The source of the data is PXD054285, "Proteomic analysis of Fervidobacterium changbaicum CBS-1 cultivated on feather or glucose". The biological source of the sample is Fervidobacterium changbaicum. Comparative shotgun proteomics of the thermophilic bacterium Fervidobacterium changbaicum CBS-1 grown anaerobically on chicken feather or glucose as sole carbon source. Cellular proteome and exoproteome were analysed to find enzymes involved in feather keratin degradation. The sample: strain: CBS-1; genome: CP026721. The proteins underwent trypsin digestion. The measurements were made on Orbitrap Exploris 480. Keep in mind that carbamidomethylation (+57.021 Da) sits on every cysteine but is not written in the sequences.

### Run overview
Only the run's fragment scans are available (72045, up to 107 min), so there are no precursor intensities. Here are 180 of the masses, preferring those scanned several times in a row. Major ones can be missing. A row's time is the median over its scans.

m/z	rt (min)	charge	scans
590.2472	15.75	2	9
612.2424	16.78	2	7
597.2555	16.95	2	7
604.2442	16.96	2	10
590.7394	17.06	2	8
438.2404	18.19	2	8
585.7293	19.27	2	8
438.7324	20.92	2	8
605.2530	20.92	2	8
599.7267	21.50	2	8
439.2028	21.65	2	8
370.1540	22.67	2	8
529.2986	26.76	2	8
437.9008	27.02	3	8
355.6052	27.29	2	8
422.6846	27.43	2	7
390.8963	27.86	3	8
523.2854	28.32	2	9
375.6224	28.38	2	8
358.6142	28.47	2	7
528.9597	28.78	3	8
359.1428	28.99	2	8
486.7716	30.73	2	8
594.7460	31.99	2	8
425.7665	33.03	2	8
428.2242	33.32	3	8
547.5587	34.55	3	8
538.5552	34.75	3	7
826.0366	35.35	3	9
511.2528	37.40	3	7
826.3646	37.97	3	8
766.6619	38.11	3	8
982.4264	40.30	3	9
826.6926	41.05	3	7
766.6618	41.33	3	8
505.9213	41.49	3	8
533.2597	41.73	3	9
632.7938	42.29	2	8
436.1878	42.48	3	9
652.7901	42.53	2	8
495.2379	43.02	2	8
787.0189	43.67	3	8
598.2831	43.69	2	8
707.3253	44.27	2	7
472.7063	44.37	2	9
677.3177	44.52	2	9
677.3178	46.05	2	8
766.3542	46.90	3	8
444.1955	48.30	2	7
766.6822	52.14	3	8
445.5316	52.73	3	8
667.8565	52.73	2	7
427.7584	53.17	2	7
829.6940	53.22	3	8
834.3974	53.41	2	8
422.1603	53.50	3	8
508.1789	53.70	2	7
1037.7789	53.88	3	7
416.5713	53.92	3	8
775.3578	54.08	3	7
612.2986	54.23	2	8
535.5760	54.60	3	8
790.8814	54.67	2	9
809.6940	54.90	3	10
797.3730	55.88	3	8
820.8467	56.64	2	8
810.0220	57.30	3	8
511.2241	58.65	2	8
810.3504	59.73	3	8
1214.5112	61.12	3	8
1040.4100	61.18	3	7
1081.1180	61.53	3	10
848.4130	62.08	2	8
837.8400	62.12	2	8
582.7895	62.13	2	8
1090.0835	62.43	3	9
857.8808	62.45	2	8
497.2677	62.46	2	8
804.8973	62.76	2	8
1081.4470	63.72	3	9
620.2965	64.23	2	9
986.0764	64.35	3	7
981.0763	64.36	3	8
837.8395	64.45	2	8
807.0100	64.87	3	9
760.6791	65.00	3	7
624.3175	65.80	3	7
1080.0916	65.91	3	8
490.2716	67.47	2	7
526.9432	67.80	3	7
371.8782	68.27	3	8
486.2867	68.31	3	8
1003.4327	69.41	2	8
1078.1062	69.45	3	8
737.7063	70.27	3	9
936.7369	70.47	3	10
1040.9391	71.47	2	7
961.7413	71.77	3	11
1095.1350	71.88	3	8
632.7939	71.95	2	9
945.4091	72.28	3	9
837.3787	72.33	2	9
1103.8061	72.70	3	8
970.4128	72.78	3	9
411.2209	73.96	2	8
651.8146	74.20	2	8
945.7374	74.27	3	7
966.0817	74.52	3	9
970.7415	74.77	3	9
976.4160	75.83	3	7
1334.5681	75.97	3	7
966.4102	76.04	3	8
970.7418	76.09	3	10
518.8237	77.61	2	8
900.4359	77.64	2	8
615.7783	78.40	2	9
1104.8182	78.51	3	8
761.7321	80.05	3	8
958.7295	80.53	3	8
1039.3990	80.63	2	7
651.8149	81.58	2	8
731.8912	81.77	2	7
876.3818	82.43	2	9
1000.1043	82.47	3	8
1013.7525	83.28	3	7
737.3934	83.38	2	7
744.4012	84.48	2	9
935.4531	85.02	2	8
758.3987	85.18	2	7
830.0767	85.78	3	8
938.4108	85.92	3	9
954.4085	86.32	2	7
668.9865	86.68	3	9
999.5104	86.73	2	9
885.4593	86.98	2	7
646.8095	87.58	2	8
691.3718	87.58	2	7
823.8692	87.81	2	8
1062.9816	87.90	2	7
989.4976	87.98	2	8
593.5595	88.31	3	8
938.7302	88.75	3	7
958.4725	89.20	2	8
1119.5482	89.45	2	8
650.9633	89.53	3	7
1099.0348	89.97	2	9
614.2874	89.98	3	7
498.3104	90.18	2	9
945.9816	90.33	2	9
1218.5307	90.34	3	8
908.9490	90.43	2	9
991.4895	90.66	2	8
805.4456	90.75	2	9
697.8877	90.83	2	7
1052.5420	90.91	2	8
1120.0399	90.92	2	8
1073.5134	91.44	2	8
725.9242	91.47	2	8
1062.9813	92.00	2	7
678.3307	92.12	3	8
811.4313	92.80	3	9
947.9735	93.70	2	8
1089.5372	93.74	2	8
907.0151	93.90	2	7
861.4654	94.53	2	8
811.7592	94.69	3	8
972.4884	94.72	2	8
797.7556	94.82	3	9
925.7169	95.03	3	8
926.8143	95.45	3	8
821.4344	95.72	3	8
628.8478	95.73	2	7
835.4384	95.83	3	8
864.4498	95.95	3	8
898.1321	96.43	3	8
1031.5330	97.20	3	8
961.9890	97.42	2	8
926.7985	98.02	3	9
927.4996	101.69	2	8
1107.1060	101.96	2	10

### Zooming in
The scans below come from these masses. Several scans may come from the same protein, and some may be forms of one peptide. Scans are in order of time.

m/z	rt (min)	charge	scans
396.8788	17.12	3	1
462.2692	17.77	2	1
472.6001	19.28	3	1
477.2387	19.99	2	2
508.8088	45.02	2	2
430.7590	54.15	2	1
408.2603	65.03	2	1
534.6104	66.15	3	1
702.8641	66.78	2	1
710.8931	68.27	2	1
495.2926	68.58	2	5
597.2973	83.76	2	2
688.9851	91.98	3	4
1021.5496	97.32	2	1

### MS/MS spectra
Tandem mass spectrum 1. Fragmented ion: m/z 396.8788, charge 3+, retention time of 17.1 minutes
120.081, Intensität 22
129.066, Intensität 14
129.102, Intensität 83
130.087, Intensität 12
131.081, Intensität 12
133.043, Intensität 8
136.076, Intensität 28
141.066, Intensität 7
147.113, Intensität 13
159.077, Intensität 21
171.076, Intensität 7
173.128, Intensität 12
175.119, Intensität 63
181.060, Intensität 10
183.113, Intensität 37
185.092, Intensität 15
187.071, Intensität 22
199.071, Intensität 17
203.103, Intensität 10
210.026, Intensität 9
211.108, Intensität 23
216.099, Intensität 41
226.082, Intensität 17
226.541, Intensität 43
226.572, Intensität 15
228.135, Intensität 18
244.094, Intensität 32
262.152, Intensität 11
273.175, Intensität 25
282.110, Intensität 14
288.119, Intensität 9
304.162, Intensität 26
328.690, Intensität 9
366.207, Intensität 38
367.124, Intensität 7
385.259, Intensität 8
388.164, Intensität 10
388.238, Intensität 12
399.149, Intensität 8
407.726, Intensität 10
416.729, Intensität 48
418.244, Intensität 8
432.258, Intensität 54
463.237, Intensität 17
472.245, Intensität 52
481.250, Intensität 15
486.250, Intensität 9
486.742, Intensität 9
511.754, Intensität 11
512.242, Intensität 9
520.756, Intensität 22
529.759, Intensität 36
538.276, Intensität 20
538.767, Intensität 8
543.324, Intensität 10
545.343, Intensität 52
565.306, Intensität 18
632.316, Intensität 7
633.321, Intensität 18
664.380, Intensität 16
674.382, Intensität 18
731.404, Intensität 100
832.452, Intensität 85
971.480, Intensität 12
Peptide candidates:
1. LNETGEIKER: confident
Peak assignments: y1 at 175.119, y2 at 304.162, y3 at 432.258, y4 at 545.343, y4^2 at 273.175, y5 at 674.382, y6 at 731.404, y6^2 at 366.207, y7 at 832.452, y7^2 at 416.729, y8^2 at 481.250, y9^2 at 538.276, b2 at 228.135, y5-H2O^2 at 328.690, y7-H2O^2 at 407.726, y8-H2O^2 at 472.245, y9-NH3^2 at 529.759, b2-NH3 at 211.108, internal TG-CO at 131.081, internal TG-H2O at 141.066, internal TG at 159.077, internal GE at 187.071, internal NE-CO at 216.099, internal NE-H2O at 226.082, internal NE at 244.094, internal ETG at 288.119

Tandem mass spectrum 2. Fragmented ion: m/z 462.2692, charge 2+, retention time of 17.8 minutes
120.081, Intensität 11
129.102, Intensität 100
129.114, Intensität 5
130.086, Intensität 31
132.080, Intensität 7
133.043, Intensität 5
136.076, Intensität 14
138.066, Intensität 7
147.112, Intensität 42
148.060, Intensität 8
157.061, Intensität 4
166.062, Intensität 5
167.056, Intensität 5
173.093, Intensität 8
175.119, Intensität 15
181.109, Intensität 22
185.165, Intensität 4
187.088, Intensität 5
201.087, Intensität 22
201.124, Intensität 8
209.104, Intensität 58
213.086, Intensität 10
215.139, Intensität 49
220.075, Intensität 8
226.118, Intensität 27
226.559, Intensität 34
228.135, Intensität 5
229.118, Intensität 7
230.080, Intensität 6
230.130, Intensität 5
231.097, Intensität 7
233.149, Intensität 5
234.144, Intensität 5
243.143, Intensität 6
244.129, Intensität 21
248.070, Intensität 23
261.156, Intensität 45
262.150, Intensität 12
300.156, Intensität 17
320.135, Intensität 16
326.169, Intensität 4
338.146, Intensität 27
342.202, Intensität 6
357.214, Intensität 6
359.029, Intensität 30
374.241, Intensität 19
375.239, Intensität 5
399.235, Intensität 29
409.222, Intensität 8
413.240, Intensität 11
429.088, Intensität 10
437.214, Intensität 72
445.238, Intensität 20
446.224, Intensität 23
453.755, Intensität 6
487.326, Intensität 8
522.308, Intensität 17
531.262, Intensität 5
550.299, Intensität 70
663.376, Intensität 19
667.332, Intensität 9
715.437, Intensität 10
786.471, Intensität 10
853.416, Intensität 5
Peptide candidates:
1. HAEVIINK: confident
Peak assignments: y1 at 147.112, y2 at 261.156, y3 at 374.241, y4 at 487.326, y6 at 715.437, y7 at 786.471, b2 at 209.104, b3 at 338.146, b4 at 437.214, b5 at 550.299, b6 at 663.376, y1-H2O at 129.102, y1-NH3 at 130.086, y2-H2O at 243.143, y2-NH3 at 244.129, y3-NH3 at 357.214, b3-H2O at 320.135, a2 at 181.109, a4 at 409.222, prec-NH3^2 at 453.755, internal AE-CO at 173.093, internal AE at 201.087, internal EV-CO at 201.124, internal IN at 228.135, internal EV at 229.118, internal AEV at 300.156, internal EVI at 342.202, internal AEVI at 413.240

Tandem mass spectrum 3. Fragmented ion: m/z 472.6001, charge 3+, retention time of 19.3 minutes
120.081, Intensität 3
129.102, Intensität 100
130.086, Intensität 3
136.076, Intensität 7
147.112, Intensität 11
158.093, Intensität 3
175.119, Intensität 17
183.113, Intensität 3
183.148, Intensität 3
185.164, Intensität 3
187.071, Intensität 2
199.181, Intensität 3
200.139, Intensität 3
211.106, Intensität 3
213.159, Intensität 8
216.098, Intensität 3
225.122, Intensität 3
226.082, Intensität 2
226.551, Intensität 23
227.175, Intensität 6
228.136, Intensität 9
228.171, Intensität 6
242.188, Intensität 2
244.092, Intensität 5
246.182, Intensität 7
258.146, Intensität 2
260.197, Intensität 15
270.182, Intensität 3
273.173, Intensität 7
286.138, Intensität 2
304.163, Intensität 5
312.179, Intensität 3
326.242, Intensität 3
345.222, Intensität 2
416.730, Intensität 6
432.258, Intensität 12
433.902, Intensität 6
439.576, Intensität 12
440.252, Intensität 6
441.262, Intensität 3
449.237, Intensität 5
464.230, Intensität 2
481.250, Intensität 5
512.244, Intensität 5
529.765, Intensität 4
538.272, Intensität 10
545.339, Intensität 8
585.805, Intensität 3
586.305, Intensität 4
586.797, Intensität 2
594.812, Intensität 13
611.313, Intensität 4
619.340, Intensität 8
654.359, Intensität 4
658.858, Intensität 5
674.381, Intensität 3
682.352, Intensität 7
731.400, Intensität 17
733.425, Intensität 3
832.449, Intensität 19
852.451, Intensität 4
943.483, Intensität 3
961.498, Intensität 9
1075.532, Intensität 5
Relative to scan 1, this peptide measures about 227.16 Da heavier. Recurring here: that scan's y4, y4^2, y5, y6, y7, y7^2, y8^2 and y9^2.
Peptide candidates:
1. VKLNETGEIKER: confident
Peak assignments: y1 at 175.119, y2 at 304.163, y3 at 432.258, y4 at 545.339, y4^2 at 273.173, y5 at 674.381, y6 at 731.400, y7 at 832.449, y7^2 at 416.730, y8 at 961.498, y8^2 at 481.250, y9 at 1075.532, y9^2 at 538.272, y10^2 at 594.812, y11^2 at 658.858, y11^3 at 439.576, b2 at 228.171, y1-NH3 at 158.093, y8-H2O at 943.483, y9-NH3^2 at 529.765, y10-H2O^2 at 585.805, y10-NH3^2 at 586.305

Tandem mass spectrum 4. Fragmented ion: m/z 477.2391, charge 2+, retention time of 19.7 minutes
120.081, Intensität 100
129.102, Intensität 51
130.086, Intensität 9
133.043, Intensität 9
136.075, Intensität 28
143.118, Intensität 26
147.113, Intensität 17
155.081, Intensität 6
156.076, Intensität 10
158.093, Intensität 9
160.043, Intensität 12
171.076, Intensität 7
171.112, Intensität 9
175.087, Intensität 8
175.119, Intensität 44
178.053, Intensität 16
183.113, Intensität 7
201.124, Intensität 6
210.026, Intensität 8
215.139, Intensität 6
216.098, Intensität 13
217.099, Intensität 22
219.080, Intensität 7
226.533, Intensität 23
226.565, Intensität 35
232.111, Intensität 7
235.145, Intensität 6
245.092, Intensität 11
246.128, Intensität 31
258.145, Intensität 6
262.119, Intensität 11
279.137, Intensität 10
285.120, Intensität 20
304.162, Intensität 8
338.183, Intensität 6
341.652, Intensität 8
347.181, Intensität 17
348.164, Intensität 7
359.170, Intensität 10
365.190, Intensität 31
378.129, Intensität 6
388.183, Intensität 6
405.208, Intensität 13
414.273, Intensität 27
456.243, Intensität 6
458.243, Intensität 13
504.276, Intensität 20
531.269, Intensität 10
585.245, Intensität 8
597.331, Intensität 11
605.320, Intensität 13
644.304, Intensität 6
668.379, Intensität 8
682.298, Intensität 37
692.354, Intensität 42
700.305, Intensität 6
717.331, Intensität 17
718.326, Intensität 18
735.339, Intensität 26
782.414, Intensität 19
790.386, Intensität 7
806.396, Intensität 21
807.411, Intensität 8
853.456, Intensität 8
Peptide candidates:
1. FNSTVTER: confident
Peak assignments: y1 at 175.119, y2 at 304.162, y3 at 405.208, y4 at 504.276, y5 at 605.320, y6 at 692.354, y7 at 806.396, b2 at 262.119, y1-NH3 at 158.093, y3-NH3 at 388.183, b2-NH3 at 245.092, immonium F at 120.081

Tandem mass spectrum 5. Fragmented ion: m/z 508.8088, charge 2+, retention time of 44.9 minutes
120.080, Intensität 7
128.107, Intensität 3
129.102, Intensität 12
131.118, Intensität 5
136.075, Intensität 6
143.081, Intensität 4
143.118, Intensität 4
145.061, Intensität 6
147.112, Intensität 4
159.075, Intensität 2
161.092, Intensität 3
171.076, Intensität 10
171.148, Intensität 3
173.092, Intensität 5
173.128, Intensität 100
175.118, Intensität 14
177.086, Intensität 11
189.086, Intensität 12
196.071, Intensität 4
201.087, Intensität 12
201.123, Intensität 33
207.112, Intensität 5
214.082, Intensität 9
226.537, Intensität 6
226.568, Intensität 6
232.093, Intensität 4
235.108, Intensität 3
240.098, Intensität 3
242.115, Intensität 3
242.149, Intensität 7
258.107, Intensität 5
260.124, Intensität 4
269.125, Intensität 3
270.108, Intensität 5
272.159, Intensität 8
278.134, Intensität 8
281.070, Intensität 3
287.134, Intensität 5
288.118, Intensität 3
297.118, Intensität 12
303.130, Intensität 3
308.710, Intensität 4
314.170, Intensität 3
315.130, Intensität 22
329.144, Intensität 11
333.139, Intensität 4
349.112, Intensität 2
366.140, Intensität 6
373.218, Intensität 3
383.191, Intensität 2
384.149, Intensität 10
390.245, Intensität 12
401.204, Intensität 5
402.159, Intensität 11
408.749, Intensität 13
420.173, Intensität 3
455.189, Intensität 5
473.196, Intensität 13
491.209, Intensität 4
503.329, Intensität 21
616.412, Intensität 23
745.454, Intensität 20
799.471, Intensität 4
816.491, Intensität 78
Peptide candidates:
1. SIAEILSKR: confident
Peak assignments: y1 at 175.118, y3 at 390.245, y4 at 503.329, y5 at 616.412, y5^2 at 308.710, y6 at 745.454, y7 at 816.491, y7^2 at 408.749, b2 at 201.123, b3 at 272.159, b4 at 401.204, y3-NH3 at 373.218, y7-NH3 at 799.471, b4-H2O at 383.191, a2 at 173.128, internal AE-CO at 173.092, internal AE at 201.087, internal IAE at 314.170

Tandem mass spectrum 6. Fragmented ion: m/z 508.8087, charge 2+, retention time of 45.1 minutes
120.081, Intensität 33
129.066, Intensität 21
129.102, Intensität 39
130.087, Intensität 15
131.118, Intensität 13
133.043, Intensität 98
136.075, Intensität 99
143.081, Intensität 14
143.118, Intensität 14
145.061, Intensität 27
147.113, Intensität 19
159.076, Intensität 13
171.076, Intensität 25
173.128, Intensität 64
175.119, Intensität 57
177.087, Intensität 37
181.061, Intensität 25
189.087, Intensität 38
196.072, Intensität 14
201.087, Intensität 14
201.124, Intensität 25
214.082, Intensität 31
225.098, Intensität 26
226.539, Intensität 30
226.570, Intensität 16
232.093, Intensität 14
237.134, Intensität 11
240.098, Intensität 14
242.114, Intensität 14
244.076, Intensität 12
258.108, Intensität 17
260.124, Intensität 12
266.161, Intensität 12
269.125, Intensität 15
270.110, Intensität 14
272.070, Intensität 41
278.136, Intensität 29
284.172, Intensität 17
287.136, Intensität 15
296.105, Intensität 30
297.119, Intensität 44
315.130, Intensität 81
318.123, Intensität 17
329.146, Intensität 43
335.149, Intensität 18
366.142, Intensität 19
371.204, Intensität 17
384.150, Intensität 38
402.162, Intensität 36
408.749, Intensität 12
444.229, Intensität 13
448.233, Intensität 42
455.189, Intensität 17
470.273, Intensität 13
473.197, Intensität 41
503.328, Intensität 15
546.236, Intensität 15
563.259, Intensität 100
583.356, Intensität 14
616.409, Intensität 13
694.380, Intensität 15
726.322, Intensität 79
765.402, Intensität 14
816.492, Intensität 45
Same precursor as scan 5 and at about the same time. Recurring here: scan 5's b2, y1, y4, y5, y7 and y7^2.
Peptide candidates:
1. SIAEILSKR: fairly confident
Peak assignments: y1 at 175.119, y4 at 503.328, y5 at 616.409, y7 at 816.492, y7^2 at 408.749, b2 at 201.124, a2 at 173.128

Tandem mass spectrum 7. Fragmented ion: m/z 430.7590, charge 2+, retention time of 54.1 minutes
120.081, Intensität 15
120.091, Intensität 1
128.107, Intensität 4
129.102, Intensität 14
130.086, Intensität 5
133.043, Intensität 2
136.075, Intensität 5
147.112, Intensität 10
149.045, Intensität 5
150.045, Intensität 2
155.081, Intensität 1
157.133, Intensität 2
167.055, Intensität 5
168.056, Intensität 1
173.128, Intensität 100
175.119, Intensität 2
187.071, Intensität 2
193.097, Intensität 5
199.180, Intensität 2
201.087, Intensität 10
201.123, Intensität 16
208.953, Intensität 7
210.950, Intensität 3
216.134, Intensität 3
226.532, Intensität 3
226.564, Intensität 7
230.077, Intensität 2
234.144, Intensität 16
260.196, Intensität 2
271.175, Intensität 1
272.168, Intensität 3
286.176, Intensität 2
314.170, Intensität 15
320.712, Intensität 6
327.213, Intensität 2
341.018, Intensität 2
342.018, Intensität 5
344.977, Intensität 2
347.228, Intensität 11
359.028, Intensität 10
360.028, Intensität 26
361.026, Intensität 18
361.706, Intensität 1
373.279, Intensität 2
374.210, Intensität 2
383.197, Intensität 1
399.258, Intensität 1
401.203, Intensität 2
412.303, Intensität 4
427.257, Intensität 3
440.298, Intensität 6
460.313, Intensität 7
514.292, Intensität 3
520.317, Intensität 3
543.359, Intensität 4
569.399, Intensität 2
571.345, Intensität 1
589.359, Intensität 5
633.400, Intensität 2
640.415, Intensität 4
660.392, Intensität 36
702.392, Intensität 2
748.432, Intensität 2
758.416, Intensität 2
Relative to scan 6, this peptide measures about 156.10 Da lighter. Recurring here: scan 6's b2. Moved by the same mass: that scan's y4 to 347.228 (y3 here), y5 to 460.313 (y4 here), y7 to 660.392 (y6 here).
Peptide candidates:
1. SIAEILSK: fairly confident
Peak assignments: y1 at 147.112, y2 at 234.144, y3 at 347.228, y4 at 460.313, y5 at 589.359, y6 at 660.392, b2 at 201.123, b4 at 401.203, b5 at 514.292, y1-H2O at 129.102, y1-NH3 at 130.086, y2-H2O at 216.134, y5-H2O at 571.345, y5-H2O^2 at 286.176, a2 at 173.128, internal AE at 201.087, internal IAE at 314.170, internal IAEI at 427.257

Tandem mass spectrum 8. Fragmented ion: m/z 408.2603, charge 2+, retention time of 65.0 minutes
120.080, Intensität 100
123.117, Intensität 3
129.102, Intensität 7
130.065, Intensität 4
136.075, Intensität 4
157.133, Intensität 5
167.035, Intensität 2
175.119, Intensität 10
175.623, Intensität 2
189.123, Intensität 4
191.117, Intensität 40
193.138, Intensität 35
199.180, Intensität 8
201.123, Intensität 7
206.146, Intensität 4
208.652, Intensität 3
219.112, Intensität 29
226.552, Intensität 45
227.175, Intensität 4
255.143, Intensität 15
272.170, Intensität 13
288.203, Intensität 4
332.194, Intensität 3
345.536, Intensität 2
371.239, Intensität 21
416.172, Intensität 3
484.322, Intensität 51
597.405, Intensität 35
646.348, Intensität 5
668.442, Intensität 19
Peptide candidates:
1. FAIIVPR: confident
Peak assignments: y1 at 175.119, y2 at 272.170, y3 at 371.239, y4 at 484.322, y5 at 597.405, y6 at 668.442, b2 at 219.112, b3 at 332.194, y2-NH3 at 255.143, a2 at 191.117, internal II-CO at 199.180, internal II at 227.175, immonium F at 120.080

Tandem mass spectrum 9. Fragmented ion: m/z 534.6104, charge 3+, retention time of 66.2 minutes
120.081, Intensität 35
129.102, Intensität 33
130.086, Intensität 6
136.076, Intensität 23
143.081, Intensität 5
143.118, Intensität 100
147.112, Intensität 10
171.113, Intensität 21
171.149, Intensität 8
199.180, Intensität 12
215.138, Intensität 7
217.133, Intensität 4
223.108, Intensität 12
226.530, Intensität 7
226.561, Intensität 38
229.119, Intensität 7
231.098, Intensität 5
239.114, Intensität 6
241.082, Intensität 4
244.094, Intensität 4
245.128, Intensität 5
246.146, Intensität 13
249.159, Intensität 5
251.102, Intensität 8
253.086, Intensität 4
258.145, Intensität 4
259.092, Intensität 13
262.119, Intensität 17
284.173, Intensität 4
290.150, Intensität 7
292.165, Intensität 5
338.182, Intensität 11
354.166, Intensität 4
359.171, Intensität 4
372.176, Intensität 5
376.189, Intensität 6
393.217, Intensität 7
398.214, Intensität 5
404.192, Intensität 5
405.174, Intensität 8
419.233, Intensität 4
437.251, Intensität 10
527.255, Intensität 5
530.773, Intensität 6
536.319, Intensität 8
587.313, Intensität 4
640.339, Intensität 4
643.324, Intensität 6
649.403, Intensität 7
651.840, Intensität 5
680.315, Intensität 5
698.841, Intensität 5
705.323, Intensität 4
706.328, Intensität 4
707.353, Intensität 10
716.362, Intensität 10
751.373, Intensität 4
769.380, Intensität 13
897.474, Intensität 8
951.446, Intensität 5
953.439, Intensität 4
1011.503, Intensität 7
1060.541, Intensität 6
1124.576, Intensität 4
Peptide candidates:
1. GIEELYKEIENHK: confident
Peak assignments: y1 at 147.112, y2 at 284.173, y3 at 398.214, y4 at 527.255, y5 at 640.339, y6 at 769.380, y7 at 897.474, y8 at 1060.541, y8^2 at 530.773, y9^2 at 587.313, y10^2 at 651.840, y11^2 at 716.362, b2 at 171.113, y1-H2O at 129.102, y1-NH3 at 130.086, y6-H2O at 751.373, y6-H2O^2 at 376.189, y10-NH3^2 at 643.324, y11-H2O^2 at 707.353, a2 at 143.118, internal EE-CO at 231.098, internal EE-H2O at 241.082, internal EN at 244.094, internal KE at 258.145, internal EE at 259.092, internal YK at 292.165, internal IEE-H2O at 354.166, internal IEE at 372.176, immonium Y at 136.076

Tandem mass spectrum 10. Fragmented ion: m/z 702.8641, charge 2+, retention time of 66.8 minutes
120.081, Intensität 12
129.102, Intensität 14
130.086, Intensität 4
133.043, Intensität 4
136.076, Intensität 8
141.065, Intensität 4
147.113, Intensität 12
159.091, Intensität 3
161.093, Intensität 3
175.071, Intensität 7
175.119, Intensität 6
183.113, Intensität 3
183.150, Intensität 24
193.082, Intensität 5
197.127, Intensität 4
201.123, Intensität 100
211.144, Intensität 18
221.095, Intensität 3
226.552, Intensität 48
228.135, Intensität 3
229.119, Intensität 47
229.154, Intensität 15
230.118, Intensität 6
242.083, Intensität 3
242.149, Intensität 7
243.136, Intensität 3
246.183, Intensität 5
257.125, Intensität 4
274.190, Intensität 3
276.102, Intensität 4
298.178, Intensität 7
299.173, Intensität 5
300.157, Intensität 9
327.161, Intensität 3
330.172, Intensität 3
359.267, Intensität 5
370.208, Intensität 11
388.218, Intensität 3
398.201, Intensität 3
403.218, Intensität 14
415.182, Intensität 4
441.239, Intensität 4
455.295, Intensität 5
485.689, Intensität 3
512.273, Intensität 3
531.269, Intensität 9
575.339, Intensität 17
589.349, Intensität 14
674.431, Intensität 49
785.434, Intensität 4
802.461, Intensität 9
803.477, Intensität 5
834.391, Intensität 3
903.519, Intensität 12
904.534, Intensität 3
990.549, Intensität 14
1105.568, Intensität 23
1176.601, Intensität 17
Peptide candidates:
1. DLADSTQVSELVK: confident
Peak assignments: y1 at 147.113, y2 at 246.183, y3 at 359.267, y5 at 575.339, y7 at 802.461, y8 at 903.519, y9 at 990.549, y10 at 1105.568, y11 at 1176.601, b2 at 229.119, b3 at 300.157, b4 at 415.182, y1-H2O at 129.102, y1-NH3 at 130.086, y2-NH3 at 229.154, y7-NH3 at 785.434, a2 at 201.123, internal QV at 228.135, internal EL at 243.136

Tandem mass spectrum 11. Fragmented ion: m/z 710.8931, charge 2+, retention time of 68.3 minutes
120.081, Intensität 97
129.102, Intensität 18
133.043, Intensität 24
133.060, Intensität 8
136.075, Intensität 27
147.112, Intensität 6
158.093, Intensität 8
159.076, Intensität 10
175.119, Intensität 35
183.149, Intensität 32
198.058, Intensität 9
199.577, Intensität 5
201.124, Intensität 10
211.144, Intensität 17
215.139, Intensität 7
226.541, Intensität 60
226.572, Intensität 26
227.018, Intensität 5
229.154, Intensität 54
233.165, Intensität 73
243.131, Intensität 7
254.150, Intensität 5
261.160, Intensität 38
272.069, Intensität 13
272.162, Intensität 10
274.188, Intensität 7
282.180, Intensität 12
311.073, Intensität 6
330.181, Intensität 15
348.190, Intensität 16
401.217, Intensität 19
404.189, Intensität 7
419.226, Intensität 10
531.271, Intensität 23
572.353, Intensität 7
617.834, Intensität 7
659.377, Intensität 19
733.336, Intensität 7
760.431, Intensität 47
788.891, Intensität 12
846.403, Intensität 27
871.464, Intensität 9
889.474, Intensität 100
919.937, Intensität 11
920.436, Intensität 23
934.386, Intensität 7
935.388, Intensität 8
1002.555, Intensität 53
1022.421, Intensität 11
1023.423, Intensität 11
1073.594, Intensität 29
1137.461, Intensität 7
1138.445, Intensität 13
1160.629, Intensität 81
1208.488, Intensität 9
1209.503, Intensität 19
Peptide candidates:
1. FLSAIETSNAIVR: confident
Peak assignments: y1 at 175.119, y2 at 274.188, y5 at 572.353, y6 at 659.377, y7 at 760.431, y8 at 889.474, y9 at 1002.555, y10 at 1073.594, y11 at 1160.629, b2 at 261.160, b3 at 348.190, b4 at 419.226, y1-NH3 at 158.093, y8-H2O at 871.464, b3-H2O at 330.181, b4-H2O at 401.217, a2 at 233.165, internal SA at 159.076, internal LS at 201.124, internal IE-CO at 215.139, internal IE at 243.131, internal LSA-H2O at 254.150, internal LSA at 272.162, immonium F at 120.081

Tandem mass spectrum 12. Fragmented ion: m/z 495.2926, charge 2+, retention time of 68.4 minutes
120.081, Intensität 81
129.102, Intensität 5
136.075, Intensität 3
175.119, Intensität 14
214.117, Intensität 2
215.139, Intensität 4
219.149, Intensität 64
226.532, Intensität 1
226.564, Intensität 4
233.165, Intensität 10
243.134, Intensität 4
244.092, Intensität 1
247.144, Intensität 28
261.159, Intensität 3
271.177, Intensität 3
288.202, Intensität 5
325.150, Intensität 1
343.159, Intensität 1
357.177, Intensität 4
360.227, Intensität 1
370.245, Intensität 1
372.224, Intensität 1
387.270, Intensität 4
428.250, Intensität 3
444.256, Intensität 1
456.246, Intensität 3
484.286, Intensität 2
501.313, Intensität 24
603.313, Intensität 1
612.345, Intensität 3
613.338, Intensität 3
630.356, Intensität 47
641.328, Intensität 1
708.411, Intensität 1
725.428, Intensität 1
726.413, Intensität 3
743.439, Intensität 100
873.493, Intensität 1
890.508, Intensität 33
Peptide candidates:
1. FVLNELVR: leaning
2. FVLENLVR: doubtful
3. FVLNEVLR: doubtful
The peaks leave doubt about the order of one residue pair.
Peak assignments (best match): y1 at 175.119, y3 at 387.270, y5 at 630.356, y6 at 743.439, y6^2 at 372.224, b2 at 247.144, b3 at 360.227, b5 at 603.313, y3-NH3 at 370.245, y5-H2O at 612.345, y6-H2O at 725.428, y6-NH3 at 726.413, a2 at 219.149, internal EL-CO at 215.139, internal EL at 243.134, internal NE at 244.092, internal LNE at 357.177, internal VLNE at 456.246, immonium F at 120.081

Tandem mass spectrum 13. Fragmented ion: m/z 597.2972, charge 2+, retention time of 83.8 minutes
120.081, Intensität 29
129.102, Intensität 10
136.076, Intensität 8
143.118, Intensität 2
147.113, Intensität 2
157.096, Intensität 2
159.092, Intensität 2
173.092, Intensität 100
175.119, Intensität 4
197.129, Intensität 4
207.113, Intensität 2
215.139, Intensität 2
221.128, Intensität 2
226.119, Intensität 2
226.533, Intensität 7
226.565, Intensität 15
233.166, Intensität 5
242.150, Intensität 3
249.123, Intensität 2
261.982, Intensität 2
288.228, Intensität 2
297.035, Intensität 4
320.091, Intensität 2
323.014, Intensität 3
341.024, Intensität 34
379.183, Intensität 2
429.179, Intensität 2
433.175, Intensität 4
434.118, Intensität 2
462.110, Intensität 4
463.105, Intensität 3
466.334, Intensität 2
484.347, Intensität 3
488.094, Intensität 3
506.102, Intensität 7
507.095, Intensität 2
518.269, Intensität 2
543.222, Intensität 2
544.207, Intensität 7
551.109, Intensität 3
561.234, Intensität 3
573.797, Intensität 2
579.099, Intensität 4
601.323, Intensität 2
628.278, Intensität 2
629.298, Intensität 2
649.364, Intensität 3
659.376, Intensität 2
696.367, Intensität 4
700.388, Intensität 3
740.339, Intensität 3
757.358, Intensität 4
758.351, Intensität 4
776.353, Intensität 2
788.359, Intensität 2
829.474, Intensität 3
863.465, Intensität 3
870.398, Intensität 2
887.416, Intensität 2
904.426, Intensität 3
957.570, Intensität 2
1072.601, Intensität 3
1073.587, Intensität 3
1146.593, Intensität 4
Peptide candidates: no reliable match

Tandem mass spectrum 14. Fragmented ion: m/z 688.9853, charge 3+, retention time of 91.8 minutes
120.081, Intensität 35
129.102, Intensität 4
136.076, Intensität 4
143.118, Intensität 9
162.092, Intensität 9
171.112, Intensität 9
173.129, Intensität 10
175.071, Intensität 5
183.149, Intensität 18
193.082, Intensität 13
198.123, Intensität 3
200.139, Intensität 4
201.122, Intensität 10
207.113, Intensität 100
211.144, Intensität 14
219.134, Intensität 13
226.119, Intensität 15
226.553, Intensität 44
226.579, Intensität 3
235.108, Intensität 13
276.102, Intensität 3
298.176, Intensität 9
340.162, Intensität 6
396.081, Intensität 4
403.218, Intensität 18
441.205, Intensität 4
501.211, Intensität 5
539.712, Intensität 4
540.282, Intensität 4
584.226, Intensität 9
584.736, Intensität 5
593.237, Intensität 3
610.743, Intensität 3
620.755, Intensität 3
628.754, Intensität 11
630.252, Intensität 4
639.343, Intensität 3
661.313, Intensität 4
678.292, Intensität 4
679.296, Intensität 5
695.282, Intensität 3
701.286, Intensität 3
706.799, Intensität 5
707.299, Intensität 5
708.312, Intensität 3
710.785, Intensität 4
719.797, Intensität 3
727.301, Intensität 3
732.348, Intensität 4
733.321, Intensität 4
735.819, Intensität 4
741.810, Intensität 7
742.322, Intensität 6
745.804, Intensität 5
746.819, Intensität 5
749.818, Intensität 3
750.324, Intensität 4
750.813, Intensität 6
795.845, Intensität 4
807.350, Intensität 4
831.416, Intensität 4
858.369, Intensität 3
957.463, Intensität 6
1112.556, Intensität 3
Peptide candidates: unassigned

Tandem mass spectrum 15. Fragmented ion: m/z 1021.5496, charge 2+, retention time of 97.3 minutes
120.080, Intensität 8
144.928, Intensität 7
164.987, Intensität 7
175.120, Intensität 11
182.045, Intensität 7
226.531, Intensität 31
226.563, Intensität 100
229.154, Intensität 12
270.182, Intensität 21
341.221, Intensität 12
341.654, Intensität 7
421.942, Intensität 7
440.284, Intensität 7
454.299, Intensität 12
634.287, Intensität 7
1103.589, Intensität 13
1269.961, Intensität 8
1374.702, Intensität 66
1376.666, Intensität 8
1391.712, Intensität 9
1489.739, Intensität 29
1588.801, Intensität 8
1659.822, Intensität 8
Peptide candidates:
1. VGIIAVDPSSPFTGGALLGDR: fairly confident
Peak assignments: y1 at 175.120, y11 at 1103.589, y14 at 1374.702, y15 at 1489.739, y16 at 1588.801, y17 at 1659.822, b3 at 270.182, b5 at 454.299, immonium F at 120.080

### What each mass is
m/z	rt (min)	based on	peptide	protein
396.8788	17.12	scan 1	LNETGEIKER	Methylmalonyl Co-A mutase-associated GTPase MeaB (A0ABX5QRY5)
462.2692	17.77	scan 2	HAEVIINK	Methylmalonyl Co-A mutase-associated GTPase MeaB (A0ABX5QRY5)
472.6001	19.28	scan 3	VKLNETGEIKER	Methylmalonyl Co-A mutase-associated GTPase MeaB (A0ABX5QRY5)
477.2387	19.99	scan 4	FNSTVTER	ribH
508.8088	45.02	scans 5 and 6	SIAEILSKR	Methylmalonyl Co-A mutase-associated GTPase MeaB (A0ABX5QRY5)
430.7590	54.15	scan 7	SIAEILSK	Methylmalonyl Co-A mutase-associated GTPase MeaB (A0ABX5QRY5)
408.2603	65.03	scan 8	FAIIVPR	ribH
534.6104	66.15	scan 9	GIEELYKEIENHK	Methylmalonyl Co-A mutase-associated GTPase MeaB (A0ABX5QRY5)
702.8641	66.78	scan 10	DLADSTQVSELVK	Methylmalonyl Co-A mutase-associated GTPase MeaB (A0ABX5QRY5)
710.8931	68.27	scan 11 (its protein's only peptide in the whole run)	FLSAIETSNAIVR	Radical SAM protein (A0AAE5XA81) (rests on one peptide)
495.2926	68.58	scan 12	FVLNELVR (uncertain)	ribH, if the peptide is right
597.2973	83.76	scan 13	unlabelled	-
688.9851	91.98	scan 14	unlabelled	-
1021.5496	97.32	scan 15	VGIIAVDPSSPFTGGALLGDR	Methylmalonyl Co-A mutase-associated GTPase MeaB (A0ABX5QRY5)

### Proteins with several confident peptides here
- Scans 1, 2, 3, 5, 6, 7, 9, 10 and 15: 8 peptides of Methylmalonyl Co-A mutase-associated GTPase MeaB (CBS1_05580, A0ABX5QRY5). These scans cover residues 92-112, 244-268 and 276-305 of its 322 residues.
- Scans 4 and 8: 2 peptides of 6,7-dimethyl-8-ribityllumazine synthase (ribH, A0ABX5QQL8). These scans cover residues 19-33 of its 163 residues. Scan 12 may belong here too.